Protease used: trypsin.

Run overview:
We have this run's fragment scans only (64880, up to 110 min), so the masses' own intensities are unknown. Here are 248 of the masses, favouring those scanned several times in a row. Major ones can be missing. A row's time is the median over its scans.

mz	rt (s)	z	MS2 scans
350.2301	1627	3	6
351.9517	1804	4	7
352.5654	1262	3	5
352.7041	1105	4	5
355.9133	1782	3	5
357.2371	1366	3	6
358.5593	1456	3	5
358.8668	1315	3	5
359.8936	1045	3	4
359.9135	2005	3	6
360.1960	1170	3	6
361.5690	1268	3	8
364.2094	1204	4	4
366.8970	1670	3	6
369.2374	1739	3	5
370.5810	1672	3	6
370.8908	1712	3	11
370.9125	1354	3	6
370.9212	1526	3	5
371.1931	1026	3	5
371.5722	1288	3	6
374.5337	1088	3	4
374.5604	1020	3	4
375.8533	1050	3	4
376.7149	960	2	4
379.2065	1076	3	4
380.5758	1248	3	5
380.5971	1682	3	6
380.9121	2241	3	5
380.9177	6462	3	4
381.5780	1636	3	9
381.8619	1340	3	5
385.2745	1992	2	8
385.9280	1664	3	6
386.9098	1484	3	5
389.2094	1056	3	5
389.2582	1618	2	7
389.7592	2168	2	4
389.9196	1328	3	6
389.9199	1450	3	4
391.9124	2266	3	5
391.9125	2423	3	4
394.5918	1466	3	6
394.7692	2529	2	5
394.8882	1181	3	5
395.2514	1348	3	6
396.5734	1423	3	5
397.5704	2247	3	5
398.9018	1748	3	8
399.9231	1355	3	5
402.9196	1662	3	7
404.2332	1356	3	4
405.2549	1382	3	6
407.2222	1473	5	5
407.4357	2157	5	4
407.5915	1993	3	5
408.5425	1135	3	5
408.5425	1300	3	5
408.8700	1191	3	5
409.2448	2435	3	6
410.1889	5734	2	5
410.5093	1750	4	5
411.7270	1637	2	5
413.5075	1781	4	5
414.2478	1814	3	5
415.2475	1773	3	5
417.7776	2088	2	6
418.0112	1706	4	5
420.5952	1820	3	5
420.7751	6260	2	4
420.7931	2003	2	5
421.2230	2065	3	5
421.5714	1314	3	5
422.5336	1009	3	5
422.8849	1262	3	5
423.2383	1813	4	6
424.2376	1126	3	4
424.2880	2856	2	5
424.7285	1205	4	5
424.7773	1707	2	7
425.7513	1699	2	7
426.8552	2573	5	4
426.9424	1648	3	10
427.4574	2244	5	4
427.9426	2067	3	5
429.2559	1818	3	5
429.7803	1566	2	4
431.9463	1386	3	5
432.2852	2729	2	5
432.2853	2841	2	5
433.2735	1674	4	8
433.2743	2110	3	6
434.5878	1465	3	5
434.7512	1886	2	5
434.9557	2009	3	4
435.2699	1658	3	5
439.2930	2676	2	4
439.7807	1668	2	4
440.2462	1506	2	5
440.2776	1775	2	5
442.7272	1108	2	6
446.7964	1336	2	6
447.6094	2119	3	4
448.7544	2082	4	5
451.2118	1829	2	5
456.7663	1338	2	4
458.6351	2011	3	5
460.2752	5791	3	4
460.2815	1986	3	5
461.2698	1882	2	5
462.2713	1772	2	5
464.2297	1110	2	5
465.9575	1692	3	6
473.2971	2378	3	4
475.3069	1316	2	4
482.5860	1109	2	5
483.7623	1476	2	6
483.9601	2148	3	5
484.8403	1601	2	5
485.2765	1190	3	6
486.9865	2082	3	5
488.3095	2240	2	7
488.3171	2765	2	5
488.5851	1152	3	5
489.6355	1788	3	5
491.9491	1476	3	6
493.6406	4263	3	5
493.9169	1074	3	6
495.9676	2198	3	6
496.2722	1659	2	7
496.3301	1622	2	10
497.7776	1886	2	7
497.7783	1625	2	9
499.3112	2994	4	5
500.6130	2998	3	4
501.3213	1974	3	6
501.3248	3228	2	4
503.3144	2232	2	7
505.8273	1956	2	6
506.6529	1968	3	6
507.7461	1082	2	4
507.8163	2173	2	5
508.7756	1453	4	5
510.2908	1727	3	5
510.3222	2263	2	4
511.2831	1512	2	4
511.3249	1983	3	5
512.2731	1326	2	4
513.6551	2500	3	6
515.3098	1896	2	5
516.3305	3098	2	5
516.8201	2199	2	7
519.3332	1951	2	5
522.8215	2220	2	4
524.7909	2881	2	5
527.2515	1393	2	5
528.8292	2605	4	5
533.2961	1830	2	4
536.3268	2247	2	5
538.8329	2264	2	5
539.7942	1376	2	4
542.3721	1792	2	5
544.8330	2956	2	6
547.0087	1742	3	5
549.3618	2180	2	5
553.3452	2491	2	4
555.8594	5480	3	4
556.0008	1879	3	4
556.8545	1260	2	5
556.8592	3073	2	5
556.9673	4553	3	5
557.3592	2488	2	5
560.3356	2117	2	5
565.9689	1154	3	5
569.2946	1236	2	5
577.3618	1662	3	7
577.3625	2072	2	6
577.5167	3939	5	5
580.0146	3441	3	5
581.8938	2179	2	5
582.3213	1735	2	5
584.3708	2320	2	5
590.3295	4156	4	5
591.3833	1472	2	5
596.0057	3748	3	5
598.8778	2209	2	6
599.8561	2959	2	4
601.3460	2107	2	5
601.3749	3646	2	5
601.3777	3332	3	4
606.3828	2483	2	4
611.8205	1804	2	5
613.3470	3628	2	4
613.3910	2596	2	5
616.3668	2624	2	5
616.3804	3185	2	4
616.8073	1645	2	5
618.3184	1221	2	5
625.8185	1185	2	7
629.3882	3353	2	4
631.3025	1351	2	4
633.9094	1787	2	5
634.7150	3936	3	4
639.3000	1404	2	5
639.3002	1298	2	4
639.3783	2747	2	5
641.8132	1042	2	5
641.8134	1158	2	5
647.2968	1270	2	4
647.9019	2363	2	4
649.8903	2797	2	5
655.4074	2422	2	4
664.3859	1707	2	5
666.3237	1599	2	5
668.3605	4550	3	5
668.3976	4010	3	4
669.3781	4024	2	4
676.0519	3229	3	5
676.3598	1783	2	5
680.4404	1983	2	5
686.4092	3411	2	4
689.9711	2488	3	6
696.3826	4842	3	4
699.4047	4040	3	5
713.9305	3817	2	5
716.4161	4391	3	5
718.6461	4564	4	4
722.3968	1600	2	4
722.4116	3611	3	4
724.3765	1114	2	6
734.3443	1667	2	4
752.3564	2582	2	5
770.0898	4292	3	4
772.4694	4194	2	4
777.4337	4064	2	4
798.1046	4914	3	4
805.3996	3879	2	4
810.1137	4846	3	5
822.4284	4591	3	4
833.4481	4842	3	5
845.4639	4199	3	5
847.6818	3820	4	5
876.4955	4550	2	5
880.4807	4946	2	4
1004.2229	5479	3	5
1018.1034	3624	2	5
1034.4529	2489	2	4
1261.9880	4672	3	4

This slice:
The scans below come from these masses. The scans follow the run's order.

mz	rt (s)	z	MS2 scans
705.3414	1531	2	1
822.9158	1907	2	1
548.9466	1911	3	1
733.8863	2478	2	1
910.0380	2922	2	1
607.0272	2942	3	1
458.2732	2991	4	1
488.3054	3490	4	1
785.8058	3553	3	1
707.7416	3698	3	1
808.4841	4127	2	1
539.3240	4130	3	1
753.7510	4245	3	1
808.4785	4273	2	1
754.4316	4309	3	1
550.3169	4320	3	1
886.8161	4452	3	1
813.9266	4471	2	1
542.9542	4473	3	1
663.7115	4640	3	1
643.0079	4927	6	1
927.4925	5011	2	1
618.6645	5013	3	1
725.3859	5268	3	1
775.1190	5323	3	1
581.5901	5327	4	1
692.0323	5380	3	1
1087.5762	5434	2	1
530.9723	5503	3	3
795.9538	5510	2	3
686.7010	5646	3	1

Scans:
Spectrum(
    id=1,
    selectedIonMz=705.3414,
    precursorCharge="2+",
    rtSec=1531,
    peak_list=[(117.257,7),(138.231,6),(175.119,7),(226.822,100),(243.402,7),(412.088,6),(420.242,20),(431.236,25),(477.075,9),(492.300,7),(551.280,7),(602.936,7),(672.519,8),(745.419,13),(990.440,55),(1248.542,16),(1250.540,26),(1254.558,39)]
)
Marked peaks: -
Interpretation: unassigned

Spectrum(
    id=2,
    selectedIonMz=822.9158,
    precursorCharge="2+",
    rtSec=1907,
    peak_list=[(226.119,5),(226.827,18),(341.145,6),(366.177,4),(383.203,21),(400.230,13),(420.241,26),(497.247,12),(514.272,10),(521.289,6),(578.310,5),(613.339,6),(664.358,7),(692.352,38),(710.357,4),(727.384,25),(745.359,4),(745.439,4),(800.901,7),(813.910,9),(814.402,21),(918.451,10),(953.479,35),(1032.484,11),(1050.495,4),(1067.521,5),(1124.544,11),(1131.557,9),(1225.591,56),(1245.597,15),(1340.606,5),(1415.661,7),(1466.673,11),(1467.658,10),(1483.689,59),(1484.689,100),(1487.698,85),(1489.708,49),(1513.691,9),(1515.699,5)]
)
Marked peaks: 1225.591: y11, 692.352: b4, 953.479: y8, 420.241: b1, 727.384: y6, 383.203: y3-NH3, 814.402: p-NH3++, 1245.597: b9, 400.230: y3, 497.247: y4-NH3, 1032.484: b7, 1124.544: y10, 918.451: b6, 514.272: y4, 813.910: p-H2O++, 1131.557: b8, 664.358: a4, 613.339: y5, 521.289: b2, 341.145: internal-NPE, 1067.521: y9, 578.310: b3, 226.119: internal-PQ, 1050.495: y9-NH3, 710.357: y6-NH3
Interpretation: [+304.2071]-DTGNPENVNPQR
P(correct): 99%
Not ruled out: n/a

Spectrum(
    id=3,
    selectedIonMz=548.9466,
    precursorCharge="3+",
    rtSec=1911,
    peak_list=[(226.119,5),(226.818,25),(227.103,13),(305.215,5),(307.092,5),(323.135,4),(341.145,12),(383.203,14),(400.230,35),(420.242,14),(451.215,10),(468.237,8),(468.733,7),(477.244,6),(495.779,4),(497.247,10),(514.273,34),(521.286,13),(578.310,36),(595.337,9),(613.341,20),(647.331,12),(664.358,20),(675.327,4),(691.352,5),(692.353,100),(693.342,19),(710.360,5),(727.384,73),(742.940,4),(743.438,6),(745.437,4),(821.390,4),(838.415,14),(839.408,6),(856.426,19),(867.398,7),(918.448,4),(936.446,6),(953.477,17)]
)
Same neutral mass as scan 2, at another charge and at about the same time. Recurring here: scan 2's b3, b4, b6, y3, y4, y5, y6 and y8.
Marked peaks: 692.353: b4, 727.384: y6, 578.310: b3, 400.230: y3, 514.273: y4, 664.358: a4, 613.341: y5, 856.426: y7, 953.477: y8, 838.415: y7-H2O, 420.242: b1, 383.203: y3-NH3, 227.103: internal-PE, 521.286: b2, 341.145: internal-NPE, 497.247: y4-NH3, 468.237: y8-H2O++, 468.733: y8-NH3++, 936.446: y8-NH3, 839.408: y7-NH3, 477.244: y8++, 226.119: internal-PQ, 710.360: y6-NH3, 305.215: whole tag, 918.448: b6, 323.135: internal-NPE-H2O, 675.327: b4-NH3
Interpretation: [+304.2071]-DTGNPENVNPQR
P(correct): 99%
Not ruled out: n/a

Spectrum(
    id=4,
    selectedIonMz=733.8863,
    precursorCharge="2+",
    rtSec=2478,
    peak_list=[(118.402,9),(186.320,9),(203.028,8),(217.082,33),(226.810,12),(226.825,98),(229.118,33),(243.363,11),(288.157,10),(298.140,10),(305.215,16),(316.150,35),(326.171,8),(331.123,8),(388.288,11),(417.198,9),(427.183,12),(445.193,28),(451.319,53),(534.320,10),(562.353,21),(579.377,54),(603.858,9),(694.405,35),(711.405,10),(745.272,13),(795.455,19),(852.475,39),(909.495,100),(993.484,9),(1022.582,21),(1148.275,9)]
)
Marked peaks: 909.495: y6, 579.377: y2, 451.319: y1, 852.475: y5, 316.150: b3, 694.405: y3, 217.082: b2, 229.118: internal-VE, 445.193: b4, 1022.582: y7, 562.353: y2-NH3, 795.455: y4, 305.215: whole tag, 427.183: b4-H2O, 298.140: b3-H2O, 288.157: a3, 417.198: a4, 331.123: internal-GGTD
Interpretation: TDVELGGTDQK[+304.2071]
P(correct): 99%
Not ruled out: n/a

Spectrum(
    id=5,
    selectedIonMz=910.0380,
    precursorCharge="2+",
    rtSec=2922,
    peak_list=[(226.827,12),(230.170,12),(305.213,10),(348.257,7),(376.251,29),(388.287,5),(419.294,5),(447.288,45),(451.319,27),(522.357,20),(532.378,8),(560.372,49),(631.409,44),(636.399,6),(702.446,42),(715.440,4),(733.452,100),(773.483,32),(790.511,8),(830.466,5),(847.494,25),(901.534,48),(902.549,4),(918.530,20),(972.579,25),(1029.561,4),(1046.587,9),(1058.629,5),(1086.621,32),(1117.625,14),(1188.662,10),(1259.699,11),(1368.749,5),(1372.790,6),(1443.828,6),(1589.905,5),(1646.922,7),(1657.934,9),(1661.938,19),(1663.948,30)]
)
Marked peaks: 733.452: y4, 560.372: b3, 901.534: b7, 447.288: b2, 631.409: b4, 702.446: b5, 1086.621: b9, 773.483: b6, 376.251: b1, 451.319: y1, 972.579: b8, 847.494: y5, 522.357: y2, 918.530: y6, 1117.625: y8, 1259.699: y10, 305.213: whole tag, 1188.662: y9, 1046.587: y7, 532.378: a3, 348.257: a1, 1443.828: y12, 636.399: y3, 1372.790: y11, 1058.629: a9, 419.294: a2, 830.466: y5-NH3, 1368.749: b12, 1029.561: y7-NH3, 715.440: y4-H2O
Interpretation: [+304.2071]-AAIAAAQANPNAK[+304.2071]
P(correct): 99%
Not ruled out: n/a

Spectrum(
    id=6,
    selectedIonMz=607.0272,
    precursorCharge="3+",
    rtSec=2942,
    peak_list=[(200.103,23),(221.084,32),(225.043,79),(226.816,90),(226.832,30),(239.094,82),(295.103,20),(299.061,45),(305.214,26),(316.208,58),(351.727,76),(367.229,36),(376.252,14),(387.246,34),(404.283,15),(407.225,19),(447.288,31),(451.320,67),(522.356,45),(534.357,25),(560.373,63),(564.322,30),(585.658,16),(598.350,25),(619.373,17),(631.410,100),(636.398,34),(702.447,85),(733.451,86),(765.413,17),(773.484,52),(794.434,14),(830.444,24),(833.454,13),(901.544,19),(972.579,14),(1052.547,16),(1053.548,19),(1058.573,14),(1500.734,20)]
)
Same neutral mass as scan 5, in a different charge state and at about the same time. Shared peaks include scan 5's b5, b6, b7, b8, y1, y2, y3 and y4.
Marked peaks: 631.410: b4, 733.451: y4, 702.447: b5, 451.320: y1, 560.373: b3, 773.484: b6, 522.356: y2, 367.229: y4++, 636.398: y3, 447.288: b2, 305.214: whole tag, 200.103: internal-AQ, 901.544: b7, 619.373: y3-NH3, 376.252: b1, 972.579: b8
Interpretation: [+304.2071]-AAIAAAQANPNAK[+304.2071]
P(correct): 99%
Not ruled out: n/a

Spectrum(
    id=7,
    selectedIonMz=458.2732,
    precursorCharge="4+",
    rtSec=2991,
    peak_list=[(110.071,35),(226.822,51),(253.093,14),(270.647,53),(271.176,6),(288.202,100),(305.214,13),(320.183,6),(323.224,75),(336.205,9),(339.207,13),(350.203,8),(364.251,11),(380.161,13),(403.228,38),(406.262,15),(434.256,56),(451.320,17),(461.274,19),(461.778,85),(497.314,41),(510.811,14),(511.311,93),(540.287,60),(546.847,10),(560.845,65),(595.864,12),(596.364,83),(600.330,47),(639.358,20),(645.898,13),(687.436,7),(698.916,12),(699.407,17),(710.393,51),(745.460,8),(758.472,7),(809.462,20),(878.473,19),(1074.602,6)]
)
Marked peaks: -
Interpretation: no reliable match

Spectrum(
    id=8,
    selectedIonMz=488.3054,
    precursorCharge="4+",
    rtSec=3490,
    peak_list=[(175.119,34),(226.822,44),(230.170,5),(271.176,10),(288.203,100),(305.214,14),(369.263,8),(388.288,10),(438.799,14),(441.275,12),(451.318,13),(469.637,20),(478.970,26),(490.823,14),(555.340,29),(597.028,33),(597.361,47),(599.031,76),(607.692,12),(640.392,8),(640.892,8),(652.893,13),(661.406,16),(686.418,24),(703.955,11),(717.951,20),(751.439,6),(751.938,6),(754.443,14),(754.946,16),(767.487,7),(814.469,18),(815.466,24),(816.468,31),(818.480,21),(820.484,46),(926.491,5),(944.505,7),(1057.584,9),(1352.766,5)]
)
Marked peaks: 288.203: y2, 175.119: y1, 478.970: b7+++, 815.466: y7, 686.418: y6, 717.951: b7++, 661.406: b6++, 438.799: b2-NH3++, 305.214: whole tag, 652.893: b6-NH3++, 441.275: b6+++, 271.176: y2-NH3, 1057.584: y9, 369.263: b1++, 944.505: y8, 767.487: b8++, 926.491: y8-H2O
Interpretation: [+304.2071]-K[+304.2071]RLEEGLVELR
P(correct): 99%
Not ruled out: n/a

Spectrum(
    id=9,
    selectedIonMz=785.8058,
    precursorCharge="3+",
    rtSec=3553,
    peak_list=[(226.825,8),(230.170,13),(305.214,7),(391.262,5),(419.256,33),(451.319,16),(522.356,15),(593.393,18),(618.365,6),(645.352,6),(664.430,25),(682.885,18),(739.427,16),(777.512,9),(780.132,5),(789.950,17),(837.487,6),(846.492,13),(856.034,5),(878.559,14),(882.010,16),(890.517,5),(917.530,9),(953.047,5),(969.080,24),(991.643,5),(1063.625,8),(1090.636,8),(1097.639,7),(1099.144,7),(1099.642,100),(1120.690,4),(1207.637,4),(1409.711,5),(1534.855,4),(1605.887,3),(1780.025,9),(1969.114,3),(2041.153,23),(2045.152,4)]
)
Marked peaks: 419.256: b1, 664.430: y4, 969.080: y13++, 682.885: b7++, 593.393: y3, 789.950: b9++, 451.319: y1, 882.010: b11++, 739.427: b8++, 522.356: y2, 878.559: y6, 846.492: b10++, 917.530: b12++, 777.512: y5, 305.214: whole tag, 837.487: b10-H2O++, 618.365: b6++, 645.352: b3, 780.132: p-NH3+++, 991.643: y7, 856.034: y11++, 391.262: a1, 953.047: b13++, 1120.690: y8
Interpretation: [+304.2071]-NPQ[+0.9840]TGK[+304.2071]EITIAAAK[+304.2071]
P(correct): 98%
Not ruled out: n/a

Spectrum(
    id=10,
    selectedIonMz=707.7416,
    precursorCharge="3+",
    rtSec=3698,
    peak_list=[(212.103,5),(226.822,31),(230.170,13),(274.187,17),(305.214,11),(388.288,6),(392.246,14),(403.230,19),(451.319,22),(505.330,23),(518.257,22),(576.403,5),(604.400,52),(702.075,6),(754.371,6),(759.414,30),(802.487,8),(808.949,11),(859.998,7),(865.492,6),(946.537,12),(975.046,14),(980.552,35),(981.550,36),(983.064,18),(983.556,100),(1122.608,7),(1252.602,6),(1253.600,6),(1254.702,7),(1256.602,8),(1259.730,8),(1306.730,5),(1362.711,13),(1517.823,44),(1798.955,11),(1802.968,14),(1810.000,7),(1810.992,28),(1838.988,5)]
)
Marked peaks: 604.400: b3, 1517.823: y11, 759.414: y11++, 505.330: b2, 518.257: y4, 403.230: y3, 274.187: y2, 392.246: b1, 808.949: y12++, 305.214: whole tag, 802.487: b10++, 1122.608: y7, 859.998: b11++, 865.492: y13++, 1306.730: y9, 576.403: a3
Interpretation: [+304.2071]-SIVPNALGK[+304.2071]DDEVR
P(correct): 99%
Not ruled out: n/a

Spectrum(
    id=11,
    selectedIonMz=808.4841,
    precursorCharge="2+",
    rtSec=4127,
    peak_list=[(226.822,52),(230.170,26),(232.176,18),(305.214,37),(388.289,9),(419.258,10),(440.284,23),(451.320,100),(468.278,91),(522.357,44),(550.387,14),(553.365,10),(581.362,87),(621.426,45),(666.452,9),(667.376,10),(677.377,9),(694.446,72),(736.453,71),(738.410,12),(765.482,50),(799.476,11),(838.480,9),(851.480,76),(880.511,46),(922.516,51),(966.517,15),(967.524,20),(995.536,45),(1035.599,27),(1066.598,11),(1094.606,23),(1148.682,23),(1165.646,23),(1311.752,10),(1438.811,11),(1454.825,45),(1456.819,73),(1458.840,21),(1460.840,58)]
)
Marked peaks: 451.320: y1, 468.278: b1, 581.362: b2, 851.480: y5, 694.446: b3, 736.453: y4, 922.516: y6, 765.482: b4, 880.511: b5, 621.426: y3, 995.536: b6, 522.357: y2, 305.214: whole tag, 1035.599: y7, 1165.646: b8, 440.284: a1, 1148.682: y8, 1094.606: b7, 799.476: p-H2O++, 553.365: a2, 666.452: a3
Interpretation: [+304.2071]-YLLAN[+0.9840]DVAK[+304.2071]
P(correct): 99%
Not ruled out: n/a

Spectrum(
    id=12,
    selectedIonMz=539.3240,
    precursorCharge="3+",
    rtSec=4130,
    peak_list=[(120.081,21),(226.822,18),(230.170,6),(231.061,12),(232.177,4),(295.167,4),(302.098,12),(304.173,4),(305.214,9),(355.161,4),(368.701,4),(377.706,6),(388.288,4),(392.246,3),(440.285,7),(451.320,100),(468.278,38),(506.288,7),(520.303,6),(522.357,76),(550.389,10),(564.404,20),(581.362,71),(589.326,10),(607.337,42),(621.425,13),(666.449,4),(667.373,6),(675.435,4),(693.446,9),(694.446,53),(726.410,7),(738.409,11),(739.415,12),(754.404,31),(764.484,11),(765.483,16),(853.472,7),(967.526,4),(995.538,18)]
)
Same neutral mass as scan 11, at another charge and at about the same time. Recurring here: that scan's b1, b2, b3, b4, b6, y1, y2 and y3.
Marked peaks: 451.320: y1, 522.357: y2, 581.362: b2, 694.446: b3, 468.278: b1, 995.538: b6, 765.483: b4, 621.425: y3, 302.098: internal-AN[+0.9840]D, 231.061: internal-N[+0.9840]D, 305.214: whole tag, 440.285: a1, 666.449: a3
Interpretation: [+304.2071]-YLLAN[+0.9840]DVAK[+304.2071]
P(correct): 95%
Not ruled out: n/a

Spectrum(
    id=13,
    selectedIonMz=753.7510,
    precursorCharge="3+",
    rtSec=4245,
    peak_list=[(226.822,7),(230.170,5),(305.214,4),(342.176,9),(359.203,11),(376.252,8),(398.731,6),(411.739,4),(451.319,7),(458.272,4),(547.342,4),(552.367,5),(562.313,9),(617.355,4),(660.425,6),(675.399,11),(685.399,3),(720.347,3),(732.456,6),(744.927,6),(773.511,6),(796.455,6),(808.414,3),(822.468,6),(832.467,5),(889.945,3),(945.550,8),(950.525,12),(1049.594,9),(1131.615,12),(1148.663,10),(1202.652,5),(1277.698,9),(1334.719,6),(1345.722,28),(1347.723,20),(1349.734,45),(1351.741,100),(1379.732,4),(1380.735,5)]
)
Marked peaks: 1345.722: b10-NH3, 451.319: y1, 773.511: b4, 796.455: y4, 660.425: b3, 732.456: y4-CH4SO, 398.731: y4++, 552.367: y2, 305.214: whole tag, 547.342: b2
Interpretation: [+304.2071]-LEILSTSNAETPM[+15.9949]TK[+304.2071]
P(correct): 90%
Not ruled out: n/a
Apparently also in the isolation window: [+304.2071]-AGEIFQVVPSR, charge 2, m/z 753.93; its peaks: 359.203: y3, 458.272: y4, 562.313: b3, 675.399: b4, 685.399: y6, 822.468: b5, 832.467: y7, 945.550: y8, 950.525: b6, 1049.594: b7, 1131.615: y10, 1148.663: b8

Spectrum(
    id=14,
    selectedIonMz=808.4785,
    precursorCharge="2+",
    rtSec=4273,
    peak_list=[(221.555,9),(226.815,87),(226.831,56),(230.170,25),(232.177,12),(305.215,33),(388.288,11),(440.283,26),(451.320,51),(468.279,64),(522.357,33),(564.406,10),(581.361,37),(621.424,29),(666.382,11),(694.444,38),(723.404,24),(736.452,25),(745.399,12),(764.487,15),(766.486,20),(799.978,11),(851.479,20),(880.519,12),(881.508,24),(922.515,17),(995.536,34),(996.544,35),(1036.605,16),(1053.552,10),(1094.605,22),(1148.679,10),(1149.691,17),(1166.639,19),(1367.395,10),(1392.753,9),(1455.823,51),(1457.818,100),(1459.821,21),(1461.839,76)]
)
The same neutral mass as scan 12, at another charge, but 2 min later. Shared peaks include that scan's b1, b2, b3, b6, y1, y2 and y3.
Marked peaks: 468.279: b1, 451.320: y1, 694.444: b3, 581.361: b2, 996.544: b6 M+1, 995.536: b6, 522.357: y2, 305.215: whole tag, 621.424: y3, 440.283: a1, 736.452: y4, 1094.605: b7, 851.479: y5, 922.515: y6, 880.519: b5, 1148.679: y8
Interpretation: [+304.2071]-YLLAN[+0.9840]DVAK[+304.2071]
P(correct): 99%
Not ruled out: n/a

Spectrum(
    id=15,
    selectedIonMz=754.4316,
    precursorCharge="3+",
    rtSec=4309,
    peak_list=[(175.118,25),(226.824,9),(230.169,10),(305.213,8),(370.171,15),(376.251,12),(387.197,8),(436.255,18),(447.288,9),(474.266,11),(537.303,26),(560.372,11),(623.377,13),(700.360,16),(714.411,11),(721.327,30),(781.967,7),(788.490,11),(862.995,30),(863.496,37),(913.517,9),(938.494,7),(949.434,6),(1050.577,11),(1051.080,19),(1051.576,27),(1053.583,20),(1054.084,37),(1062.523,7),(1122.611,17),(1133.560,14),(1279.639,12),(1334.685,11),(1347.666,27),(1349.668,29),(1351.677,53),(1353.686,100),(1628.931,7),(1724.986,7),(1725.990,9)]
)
Marked peaks: 863.496: y13++ M+1, 862.995: y13++, 537.303: b2, 175.118: y1, 436.255: b1, 700.360: y6, 623.377: y8++, 474.266: y4, 1725.990: y13 M+1, 913.517: y14++, 305.213: whole tag, 1724.986: y13
Interpretation: [+304.2071]-MTPPGLDK[+304.2071]LPEAVER
P(correct): 90%
Not ruled out: n/a

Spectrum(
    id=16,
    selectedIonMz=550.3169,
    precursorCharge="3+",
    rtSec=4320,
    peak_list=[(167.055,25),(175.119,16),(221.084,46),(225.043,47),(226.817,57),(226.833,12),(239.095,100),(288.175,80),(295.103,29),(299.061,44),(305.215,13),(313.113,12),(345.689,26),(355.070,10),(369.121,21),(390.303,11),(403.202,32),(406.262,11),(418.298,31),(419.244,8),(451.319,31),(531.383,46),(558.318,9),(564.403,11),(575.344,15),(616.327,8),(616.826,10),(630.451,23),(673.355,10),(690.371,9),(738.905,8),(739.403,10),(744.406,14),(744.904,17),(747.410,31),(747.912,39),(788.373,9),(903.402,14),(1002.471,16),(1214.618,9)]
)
Marked peaks: 288.175: y4++, 531.383: b2, 403.202: y6++, 418.298: b1, 345.689: y5++, 630.451: b3, 1002.471: y8-NH3, 175.119: y1, 575.344: y4, 903.402: y7-NH3, 305.215: whole tag, 390.303: a1, 616.826: y10++ M+1, 690.371: y5, 558.318: y4-NH3, 788.373: y6-NH3, 1214.618: y10-NH3, 616.327: y10++
Interpretation: [+304.2071]-ILVVDDDMRLR
P(correct): 99%
Not ruled out: n/a

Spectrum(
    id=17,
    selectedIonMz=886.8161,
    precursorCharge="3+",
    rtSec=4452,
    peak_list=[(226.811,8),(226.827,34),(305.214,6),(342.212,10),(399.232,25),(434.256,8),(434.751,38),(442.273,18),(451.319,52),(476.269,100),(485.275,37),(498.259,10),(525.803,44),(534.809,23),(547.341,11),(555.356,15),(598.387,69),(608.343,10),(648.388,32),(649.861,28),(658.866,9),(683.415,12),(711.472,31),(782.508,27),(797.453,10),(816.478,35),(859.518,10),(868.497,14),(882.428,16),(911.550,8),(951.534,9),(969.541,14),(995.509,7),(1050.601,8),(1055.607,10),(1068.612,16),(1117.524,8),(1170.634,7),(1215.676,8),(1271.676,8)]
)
Marked peaks: 476.269: b6-H2O++, 598.387: y2, 451.319: y1, 525.803: b7-H2O++, 434.751: b5++, 485.275: b6++, 711.472: y3, 649.861: b9-H2O++, 782.508: y4, 399.232: b4++, 534.809: b7++, 442.273: b1, 1068.612: b7, 555.356: b2, 868.497: b5, 969.541: b6, 683.415: b3, 1055.607: y7, 342.212: b3++, 608.343: b8++, 797.453: b4, 658.866: b9++, 951.534: b6-H2O, 1215.676: b8, 911.550: y5, 1050.601: b7-H2O, 1271.676: y9, 1170.634: y8, 305.214: whole tag
Interpretation: [+304.2071]-HIQNATVFTATDGSEALFK[+304.2071]
P(correct): 99%
Not ruled out: n/a

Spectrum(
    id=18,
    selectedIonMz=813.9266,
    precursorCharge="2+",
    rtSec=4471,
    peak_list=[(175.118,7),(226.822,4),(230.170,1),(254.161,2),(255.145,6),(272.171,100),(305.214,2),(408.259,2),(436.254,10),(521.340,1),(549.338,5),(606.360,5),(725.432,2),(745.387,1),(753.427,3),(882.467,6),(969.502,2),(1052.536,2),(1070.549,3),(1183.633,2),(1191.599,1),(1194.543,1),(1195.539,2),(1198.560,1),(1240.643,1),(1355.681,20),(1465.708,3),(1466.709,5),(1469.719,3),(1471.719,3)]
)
Marked peaks: 272.171: y2, 1355.681: b10, 436.254: b1, 175.118: y1, 255.145: y2-NH3, 882.467: b5, 549.338: b2, 606.360: b3, 753.427: b4, 1070.549: b7, 969.502: b6, 254.161: y2-H2O, 1052.536: b7-H2O, 408.259: a1, 1183.633: b8, 725.432: a4, 305.214: whole tag, 745.387: y7, 1191.599: y11, 1240.643: b9, 521.340: a2
Interpretation: [+304.2071]-MLGFESTIGDPR
P(correct): 99%
Not ruled out: n/a

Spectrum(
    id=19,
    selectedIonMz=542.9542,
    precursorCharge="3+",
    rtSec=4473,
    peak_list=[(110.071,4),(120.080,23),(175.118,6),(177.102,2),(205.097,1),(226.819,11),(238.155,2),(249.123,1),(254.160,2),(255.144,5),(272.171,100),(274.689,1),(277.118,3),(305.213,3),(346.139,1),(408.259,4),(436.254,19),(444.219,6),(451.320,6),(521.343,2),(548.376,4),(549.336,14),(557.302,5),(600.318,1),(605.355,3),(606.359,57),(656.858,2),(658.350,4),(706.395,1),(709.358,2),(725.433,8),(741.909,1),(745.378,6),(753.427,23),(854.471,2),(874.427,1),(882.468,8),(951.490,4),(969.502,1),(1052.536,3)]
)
Same neutral mass as scan 18, in a different charge state and at about the same time. The peaks in common include that scan's b2, b3, b4, b5, b6, y1, y2 and y7.
Marked peaks: 272.171: y2, 606.359: b3, 753.427: b4, 120.080: imm. F, 436.254: b1, 549.336: b2, 725.433: a4, 882.468: b5, 175.118: y1, 745.378: y7, 444.219: y4, 557.302: y5, 255.144: y2-NH3, 408.259: a1, 951.490: b6-H2O, 658.350: y6, 1052.536: b7-H2O, 277.118: internal-FE, 305.213: whole tag, 177.102: internal-GF-CO, 254.160: y2-H2O, 854.471: a5, 521.343: a2, 874.427: y8, 205.097: internal-GF, 969.502: b6, 249.123: internal-FE-CO
Interpretation: [+304.2071]-MLGFESTIGDPR
P(correct): 99%
Not ruled out: n/a

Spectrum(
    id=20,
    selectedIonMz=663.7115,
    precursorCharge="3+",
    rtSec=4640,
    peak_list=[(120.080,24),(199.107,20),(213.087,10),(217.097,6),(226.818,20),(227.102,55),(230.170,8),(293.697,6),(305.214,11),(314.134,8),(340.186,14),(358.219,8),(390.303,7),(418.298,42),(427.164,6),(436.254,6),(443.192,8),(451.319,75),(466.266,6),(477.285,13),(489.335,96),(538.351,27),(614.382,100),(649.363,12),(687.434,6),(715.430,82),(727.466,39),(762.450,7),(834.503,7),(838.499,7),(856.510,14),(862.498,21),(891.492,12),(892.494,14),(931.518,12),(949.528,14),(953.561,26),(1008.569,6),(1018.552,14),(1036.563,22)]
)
Marked peaks: 614.382: y2, 489.335: b2, 715.430: b4, 451.319: y1, 227.102: internal-PE, 418.298: b1, 727.466: y3, 953.561: y5, 120.080: imm. F, 1036.563: b7, 862.498: b5, 199.107: internal-PE-CO, 1018.552: b7-H2O, 340.186: internal-PEI, 949.528: b6, 856.510: y4, 477.285: y5++, 931.518: b6-H2O, 305.214: whole tag, 314.134: internal-SPE, 390.303: a1, 834.503: a5, 838.499: y4-H2O, 687.434: a4, 1008.569: a7
Interpretation: [+304.2071]-LAPEFSSPEIYK[+304.2071]
P(correct): 99%
Not ruled out: n/a

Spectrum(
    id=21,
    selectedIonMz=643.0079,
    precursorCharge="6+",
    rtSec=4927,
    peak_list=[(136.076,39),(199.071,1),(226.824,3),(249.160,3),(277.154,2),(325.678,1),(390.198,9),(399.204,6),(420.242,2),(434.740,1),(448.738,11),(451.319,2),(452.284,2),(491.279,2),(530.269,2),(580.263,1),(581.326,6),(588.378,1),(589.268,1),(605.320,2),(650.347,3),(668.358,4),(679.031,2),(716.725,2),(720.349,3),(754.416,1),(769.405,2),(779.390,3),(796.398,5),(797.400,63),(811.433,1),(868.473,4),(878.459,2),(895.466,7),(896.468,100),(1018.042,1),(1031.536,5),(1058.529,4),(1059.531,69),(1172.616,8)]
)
Marked peaks: 720.349: b4, 420.242: b1, 491.279: b2, 605.320: b3, 679.031: y15+++, 716.725: y16+++, 451.319: y1, 811.433: y11++, 588.378: y2, 1018.042: y15++
Interpretation: [+304.2071]-DANDTGSTEVQVALLTAQINHLQGHFAEHK[+304.2071]
P(correct): 90%
Not ruled out: n/a

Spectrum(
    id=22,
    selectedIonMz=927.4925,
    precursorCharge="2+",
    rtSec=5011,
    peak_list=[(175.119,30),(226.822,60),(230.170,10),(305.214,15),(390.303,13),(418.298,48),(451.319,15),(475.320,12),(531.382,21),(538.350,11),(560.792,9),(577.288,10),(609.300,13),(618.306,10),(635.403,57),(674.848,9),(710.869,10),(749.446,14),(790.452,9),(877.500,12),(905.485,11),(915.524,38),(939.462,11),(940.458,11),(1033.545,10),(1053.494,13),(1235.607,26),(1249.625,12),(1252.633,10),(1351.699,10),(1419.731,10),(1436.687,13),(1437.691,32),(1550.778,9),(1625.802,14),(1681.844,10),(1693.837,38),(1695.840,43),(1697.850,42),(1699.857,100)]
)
Marked peaks: 418.298: b1, 915.524: y8, 175.119: y1, 305.214: whole tag, 390.303: a1, 1436.687: y13, 1053.494: b7, 475.320: b2, 940.458: b6 M+1, 939.462: b6
Interpretation: [+304.2071]-LGMSMDNVVVTLDR
P(correct): 90%
Not ruled out: n/a

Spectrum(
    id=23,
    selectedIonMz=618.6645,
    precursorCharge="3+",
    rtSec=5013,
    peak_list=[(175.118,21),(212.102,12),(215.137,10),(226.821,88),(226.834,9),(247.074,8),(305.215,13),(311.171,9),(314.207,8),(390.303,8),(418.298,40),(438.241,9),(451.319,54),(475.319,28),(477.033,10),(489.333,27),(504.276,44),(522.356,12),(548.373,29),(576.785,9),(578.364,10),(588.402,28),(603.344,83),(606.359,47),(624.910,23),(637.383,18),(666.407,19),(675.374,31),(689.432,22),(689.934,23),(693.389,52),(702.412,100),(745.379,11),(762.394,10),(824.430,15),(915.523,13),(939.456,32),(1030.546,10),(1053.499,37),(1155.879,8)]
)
The same neutral mass as scan 22, at another charge and at about the same time. Shared peaks include that scan's b1, b2, b6, b7, y1 and y8.
Marked peaks: 702.412: y6, 603.344: y5, 693.389: b4, 606.359: b3, 504.276: y4, 418.298: b1, 1053.499: b7, 939.456: b6, 675.374: b4-H2O, 475.319: b2, 175.118: y1, 824.430: b5, 305.215: whole tag, 915.523: y8, 215.137: internal-TL, 578.364: a3, 1030.546: y9, 314.207: internal-VTL, 390.303: a1, 247.074: internal-MD
Interpretation: [+304.2071]-LGMSMDNVVVTLDR
P(correct): 99%
Not ruled out: n/a

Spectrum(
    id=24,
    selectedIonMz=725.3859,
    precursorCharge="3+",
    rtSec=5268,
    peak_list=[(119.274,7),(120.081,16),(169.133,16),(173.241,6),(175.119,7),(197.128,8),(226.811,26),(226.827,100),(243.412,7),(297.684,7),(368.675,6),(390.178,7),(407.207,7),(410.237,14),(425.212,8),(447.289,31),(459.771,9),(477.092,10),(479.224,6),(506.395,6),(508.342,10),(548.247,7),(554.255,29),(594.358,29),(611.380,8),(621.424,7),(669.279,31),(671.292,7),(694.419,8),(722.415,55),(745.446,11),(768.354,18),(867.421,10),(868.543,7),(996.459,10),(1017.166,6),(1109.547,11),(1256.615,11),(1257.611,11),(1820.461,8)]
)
Marked peaks: 722.415: b4, 447.289: b2, 669.279: y5, 554.255: y4, 594.358: b3, 768.354: y6, 169.133: internal-PV-CO, 120.081: imm. F, 1109.547: y9, 1257.611: y10 M+1, 1256.615: y10, 996.459: y8, 867.421: y7, 425.212: y3, 694.419: a4, 197.128: internal-PV, 407.207: y3-H2O, 175.119: y1
Interpretation: [+304.2071]-AAFQPVFLEVVDESYR
P(correct): 99%
Not ruled out: n/a

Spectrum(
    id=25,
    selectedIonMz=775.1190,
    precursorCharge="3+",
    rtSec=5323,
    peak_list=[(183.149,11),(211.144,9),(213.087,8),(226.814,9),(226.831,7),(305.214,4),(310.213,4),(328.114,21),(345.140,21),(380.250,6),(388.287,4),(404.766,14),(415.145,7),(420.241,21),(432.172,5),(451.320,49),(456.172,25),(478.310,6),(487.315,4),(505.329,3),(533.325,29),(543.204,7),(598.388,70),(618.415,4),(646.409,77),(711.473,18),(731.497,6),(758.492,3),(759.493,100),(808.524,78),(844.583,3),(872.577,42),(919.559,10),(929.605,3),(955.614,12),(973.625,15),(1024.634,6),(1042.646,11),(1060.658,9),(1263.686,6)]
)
Marked peaks: 759.493: b4, 808.524: y4, 646.409: b3, 598.388: y2, 451.320: y1, 872.577: b5, 533.325: b2, 456.172: internal-PDDQ, 420.241: b1, 328.114: internal-PDD, 711.473: y3, 973.625: b6, 404.766: y4++, 955.614: b6-H2O, 183.149: internal-PL-CO, 1042.646: b7-H2O, 919.559: y5-NH3, 211.144: internal-PL, 1060.658: b7, 213.087: internal-PD, 415.145: internal-SPDD, 731.497: a4, 1263.686: y8, 618.415: a3, 305.214: whole tag, 505.329: a2, 844.583: a5
Interpretation: [+304.2071]-DILLITSPDDQPLFK[+304.2071]
P(correct): 50%
Not ruled out: [+304.2071]-DILIITSPDDQPLFK[+304.2071], probability 50%

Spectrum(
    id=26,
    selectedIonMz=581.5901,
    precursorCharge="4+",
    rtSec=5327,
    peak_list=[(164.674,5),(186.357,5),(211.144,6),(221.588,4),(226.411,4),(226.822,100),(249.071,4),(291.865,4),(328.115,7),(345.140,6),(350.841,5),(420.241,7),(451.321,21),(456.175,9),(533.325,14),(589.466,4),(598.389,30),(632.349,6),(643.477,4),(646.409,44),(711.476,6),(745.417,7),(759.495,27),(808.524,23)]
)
Marked peaks: 646.409: b3, 598.389: y2, 759.495: b4, 808.524: y4, 451.321: y1, 533.325: b2, 456.175: internal-PDDQ, 420.241: b1, 328.115: internal-PDD, 711.476: y3, 211.144: internal-PL, 632.349: y8++
Interpretation: [+304.2071]-DILLITSPDDQPLFK[+304.2071]
P(correct): 50%
Not ruled out: [+304.2071]-DILIITSPDDQPLFK[+304.2071], probability 50%

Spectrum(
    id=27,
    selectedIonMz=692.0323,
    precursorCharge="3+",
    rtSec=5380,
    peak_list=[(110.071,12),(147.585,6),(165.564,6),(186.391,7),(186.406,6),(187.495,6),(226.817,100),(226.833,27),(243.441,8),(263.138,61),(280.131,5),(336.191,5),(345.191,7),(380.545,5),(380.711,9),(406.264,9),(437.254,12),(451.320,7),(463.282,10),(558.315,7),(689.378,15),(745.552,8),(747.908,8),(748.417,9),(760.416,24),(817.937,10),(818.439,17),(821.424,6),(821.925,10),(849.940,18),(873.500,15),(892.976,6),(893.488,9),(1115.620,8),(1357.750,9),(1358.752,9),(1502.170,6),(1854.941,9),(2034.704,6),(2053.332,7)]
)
Marked peaks: 263.138: y2, 760.416: b5, 849.940: b13++, 873.500: b6, 689.378: b4, 110.071: imm. H, 821.925: b12++ M+1, 463.282: b2, 406.264: b1, 1358.752: b10 M+1, 1357.750: b10, 1115.620: b8, 747.908: b11++, 821.424: b12++
Interpretation: [+304.2071]-TGPEAILELEHM[+15.9949]GLPF
P(correct): 98%
Not ruled out: n/a

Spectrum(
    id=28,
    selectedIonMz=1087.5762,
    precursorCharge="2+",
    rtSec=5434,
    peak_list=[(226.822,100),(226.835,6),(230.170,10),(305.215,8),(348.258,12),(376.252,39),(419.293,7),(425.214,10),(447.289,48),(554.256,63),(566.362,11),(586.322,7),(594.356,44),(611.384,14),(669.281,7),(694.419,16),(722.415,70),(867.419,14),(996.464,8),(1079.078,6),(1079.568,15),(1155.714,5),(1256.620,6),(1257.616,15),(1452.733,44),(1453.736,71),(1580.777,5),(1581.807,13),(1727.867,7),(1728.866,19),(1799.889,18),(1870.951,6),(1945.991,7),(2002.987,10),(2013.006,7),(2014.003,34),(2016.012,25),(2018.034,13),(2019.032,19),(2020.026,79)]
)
The same neutral mass as scan 24, at another charge, but 3 min later. Recurring here: that scan's b3, b4, y3, y4, y5, y7, y8 and y10.
Marked peaks: 1453.736: y12 M+1, 722.415: b4, 554.256: y4, 447.289: b2, 1452.733: y12, 594.356: b3, 376.252: b1, 694.419: a4, 867.419: y7, 348.258: a1, 566.362: a3, 425.214: y3, 305.215: whole tag, 996.464: y8, 669.281: y5, 419.293: a2, 1727.867: y14, 586.322: internal-PVFLE, 1256.620: y10
Interpretation: [+304.2071]-AAFQPVFLEVVDESYR
P(correct): 99%
Not ruled out: n/a

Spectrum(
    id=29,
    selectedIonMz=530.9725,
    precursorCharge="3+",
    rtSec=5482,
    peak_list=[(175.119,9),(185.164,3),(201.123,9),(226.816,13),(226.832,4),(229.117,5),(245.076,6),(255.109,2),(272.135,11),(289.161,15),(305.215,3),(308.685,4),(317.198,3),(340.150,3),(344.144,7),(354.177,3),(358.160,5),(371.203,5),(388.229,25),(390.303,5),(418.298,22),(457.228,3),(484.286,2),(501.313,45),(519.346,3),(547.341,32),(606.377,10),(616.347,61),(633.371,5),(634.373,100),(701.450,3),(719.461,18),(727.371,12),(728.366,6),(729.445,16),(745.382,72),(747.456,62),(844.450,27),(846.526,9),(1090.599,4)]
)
Marked peaks: 634.373: b3, 745.382: y6, 747.456: b4, 616.347: y5, 501.313: y4, 547.341: b2, 844.450: y7, 388.229: y3, 418.298: b1, 719.461: a4, 729.445: b4-H2O, 289.161: y2, 727.371: y6-H2O, 272.135: y2-NH3, 606.377: a3, 175.119: y1, 201.123: internal-SL, 846.526: b5, 344.144: internal-VED, 245.076: internal-ED, 358.160: internal-EDL, 229.117: internal-VE, 371.203: y3-NH3, 390.303: a1, 1090.599: b7, 519.346: a2, 305.215: whole tag, 457.228: internal-LVED, 340.150: internal-EDL-H2O, 484.286: y4-NH3
Interpretation: [+304.2071]-LESLVEDLVNR
P(correct): 99%
Not ruled out: n/a

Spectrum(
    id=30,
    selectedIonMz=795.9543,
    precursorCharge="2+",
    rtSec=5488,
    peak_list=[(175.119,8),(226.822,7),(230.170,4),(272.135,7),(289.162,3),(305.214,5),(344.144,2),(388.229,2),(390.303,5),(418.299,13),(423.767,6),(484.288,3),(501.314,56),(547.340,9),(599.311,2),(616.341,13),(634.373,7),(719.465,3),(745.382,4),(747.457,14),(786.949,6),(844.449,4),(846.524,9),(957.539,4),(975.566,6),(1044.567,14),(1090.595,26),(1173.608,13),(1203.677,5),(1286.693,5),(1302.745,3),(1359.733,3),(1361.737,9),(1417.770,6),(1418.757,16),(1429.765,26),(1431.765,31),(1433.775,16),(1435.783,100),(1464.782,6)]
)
The same neutral mass as scan 29, in a different charge state and at about the same time. Recurring here: scan 29's b7, y1, y2, y3, y4, y5, y6 and y7.
Marked peaks: 501.314: y4, 1090.595: b7, 1044.567: y9, 747.457: b4, 1173.608: y10, 616.341: y5, 418.299: b1, 547.340: b2, 846.524: b5, 175.119: y1, 272.135: y2-NH3, 634.373: b3, 786.949: p-H2O++, 975.566: b6, 390.303: a1, 1203.677: b8, 305.214: whole tag, 844.449: y7, 745.382: y6, 957.539: y8, 289.162: y2, 719.465: a4, 484.288: y4-NH3, 1302.745: b9, 388.229: y3, 344.144: internal-VED, 599.311: y5-NH3
Interpretation: [+304.2071]-LESLVEDLVNR
P(correct): 99%
Not ruled out: n/a

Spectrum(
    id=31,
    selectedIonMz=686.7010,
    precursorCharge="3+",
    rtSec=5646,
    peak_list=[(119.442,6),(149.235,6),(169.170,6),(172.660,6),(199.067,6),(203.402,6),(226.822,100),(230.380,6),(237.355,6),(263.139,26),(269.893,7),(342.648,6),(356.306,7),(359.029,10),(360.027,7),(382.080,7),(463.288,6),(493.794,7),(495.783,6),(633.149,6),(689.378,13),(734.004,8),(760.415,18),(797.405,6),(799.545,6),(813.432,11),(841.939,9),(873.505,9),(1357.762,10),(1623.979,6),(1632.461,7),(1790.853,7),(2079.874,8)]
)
Compared with scan 27, the neutral mass is about 15.99 Da lighter. The peaks in common include that scan's b2, b4, b5, b6, b10 and y2. Shifted by that mass, divided by the ion's charge: scan 27's b12++ to 813.432, b13++ to 841.939.
Marked peaks: 263.139: y2, 760.415: b5, 689.378: b4, 813.432: b12++, 1357.762: b10, 873.505: b6, 841.939: b13++, 463.288: b2
Interpretation: [+304.2071]-TGPEAILELEHMGLPF
P(correct): 99%
Not ruled out: n/a

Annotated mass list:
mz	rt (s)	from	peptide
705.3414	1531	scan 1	no label
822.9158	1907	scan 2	[+304.2071]-DTGNPENVNPQR
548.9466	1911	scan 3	[+304.2071]-DTGNPENVNPQR
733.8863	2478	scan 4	TDVELGGTDQK[+304.2071]
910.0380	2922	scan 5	[+304.2071]-AAIAAAQANPNAK[+304.2071]
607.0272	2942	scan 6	[+304.2071]-AAIAAAQANPNAK[+304.2071]
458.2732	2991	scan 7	no label
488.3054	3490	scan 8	[+304.2071]-K[+304.2071]RLEEGLVELR
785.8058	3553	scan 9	[+304.2071]-NPQ[+0.9840]TGK[+304.2071]EITIAAAK[+304.2071]
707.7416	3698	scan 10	[+304.2071]-SIVPNALGK[+304.2071]DDEVR
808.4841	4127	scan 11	[+304.2071]-YLLAN[+0.9840]DVAK[+304.2071]
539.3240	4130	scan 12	[+304.2071]-YLLAN[+0.9840]DVAK[+304.2071]
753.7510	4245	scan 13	[+304.2071]-LEILSTSNAETPM[+15.9949]TK[+304.2071]
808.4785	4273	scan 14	[+304.2071]-YLLAN[+0.9840]DVAK[+304.2071]
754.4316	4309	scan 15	[+304.2071]-MTPPGLDK[+304.2071]LPEAVER
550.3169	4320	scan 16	[+304.2071]-ILVVDDDMRLR
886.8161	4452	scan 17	[+304.2071]-HIQNATVFTATDGSEALFK[+304.2071]
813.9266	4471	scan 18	[+304.2071]-MLGFESTIGDPR
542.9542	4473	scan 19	[+304.2071]-MLGFESTIGDPR
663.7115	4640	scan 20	[+304.2071]-LAPEFSSPEIYK[+304.2071]
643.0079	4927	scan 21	[+304.2071]-DANDTGSTEVQVALLTAQINHLQGHFAEHK[+304.2071]
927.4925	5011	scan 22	[+304.2071]-LGMSMDNVVVTLDR
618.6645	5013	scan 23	[+304.2071]-LGMSMDNVVVTLDR
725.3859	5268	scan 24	[+304.2071]-AAFQPVFLEVVDESYR
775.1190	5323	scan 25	[+304.2071]-DILLITSPDDQPLFK[+304.2071] (I or L uncertain)
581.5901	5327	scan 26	[+304.2071]-DILLITSPDDQPLFK[+304.2071] (I or L uncertain)
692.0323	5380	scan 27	[+304.2071]-TGPEAILELEHM[+15.9949]GLPF
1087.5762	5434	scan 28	[+304.2071]-AAFQPVFLEVVDESYR
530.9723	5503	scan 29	[+304.2071]-LESLVEDLVNR
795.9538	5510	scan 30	[+304.2071]-LESLVEDLVNR
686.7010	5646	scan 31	[+304.2071]-TGPEAILELEHMGLPF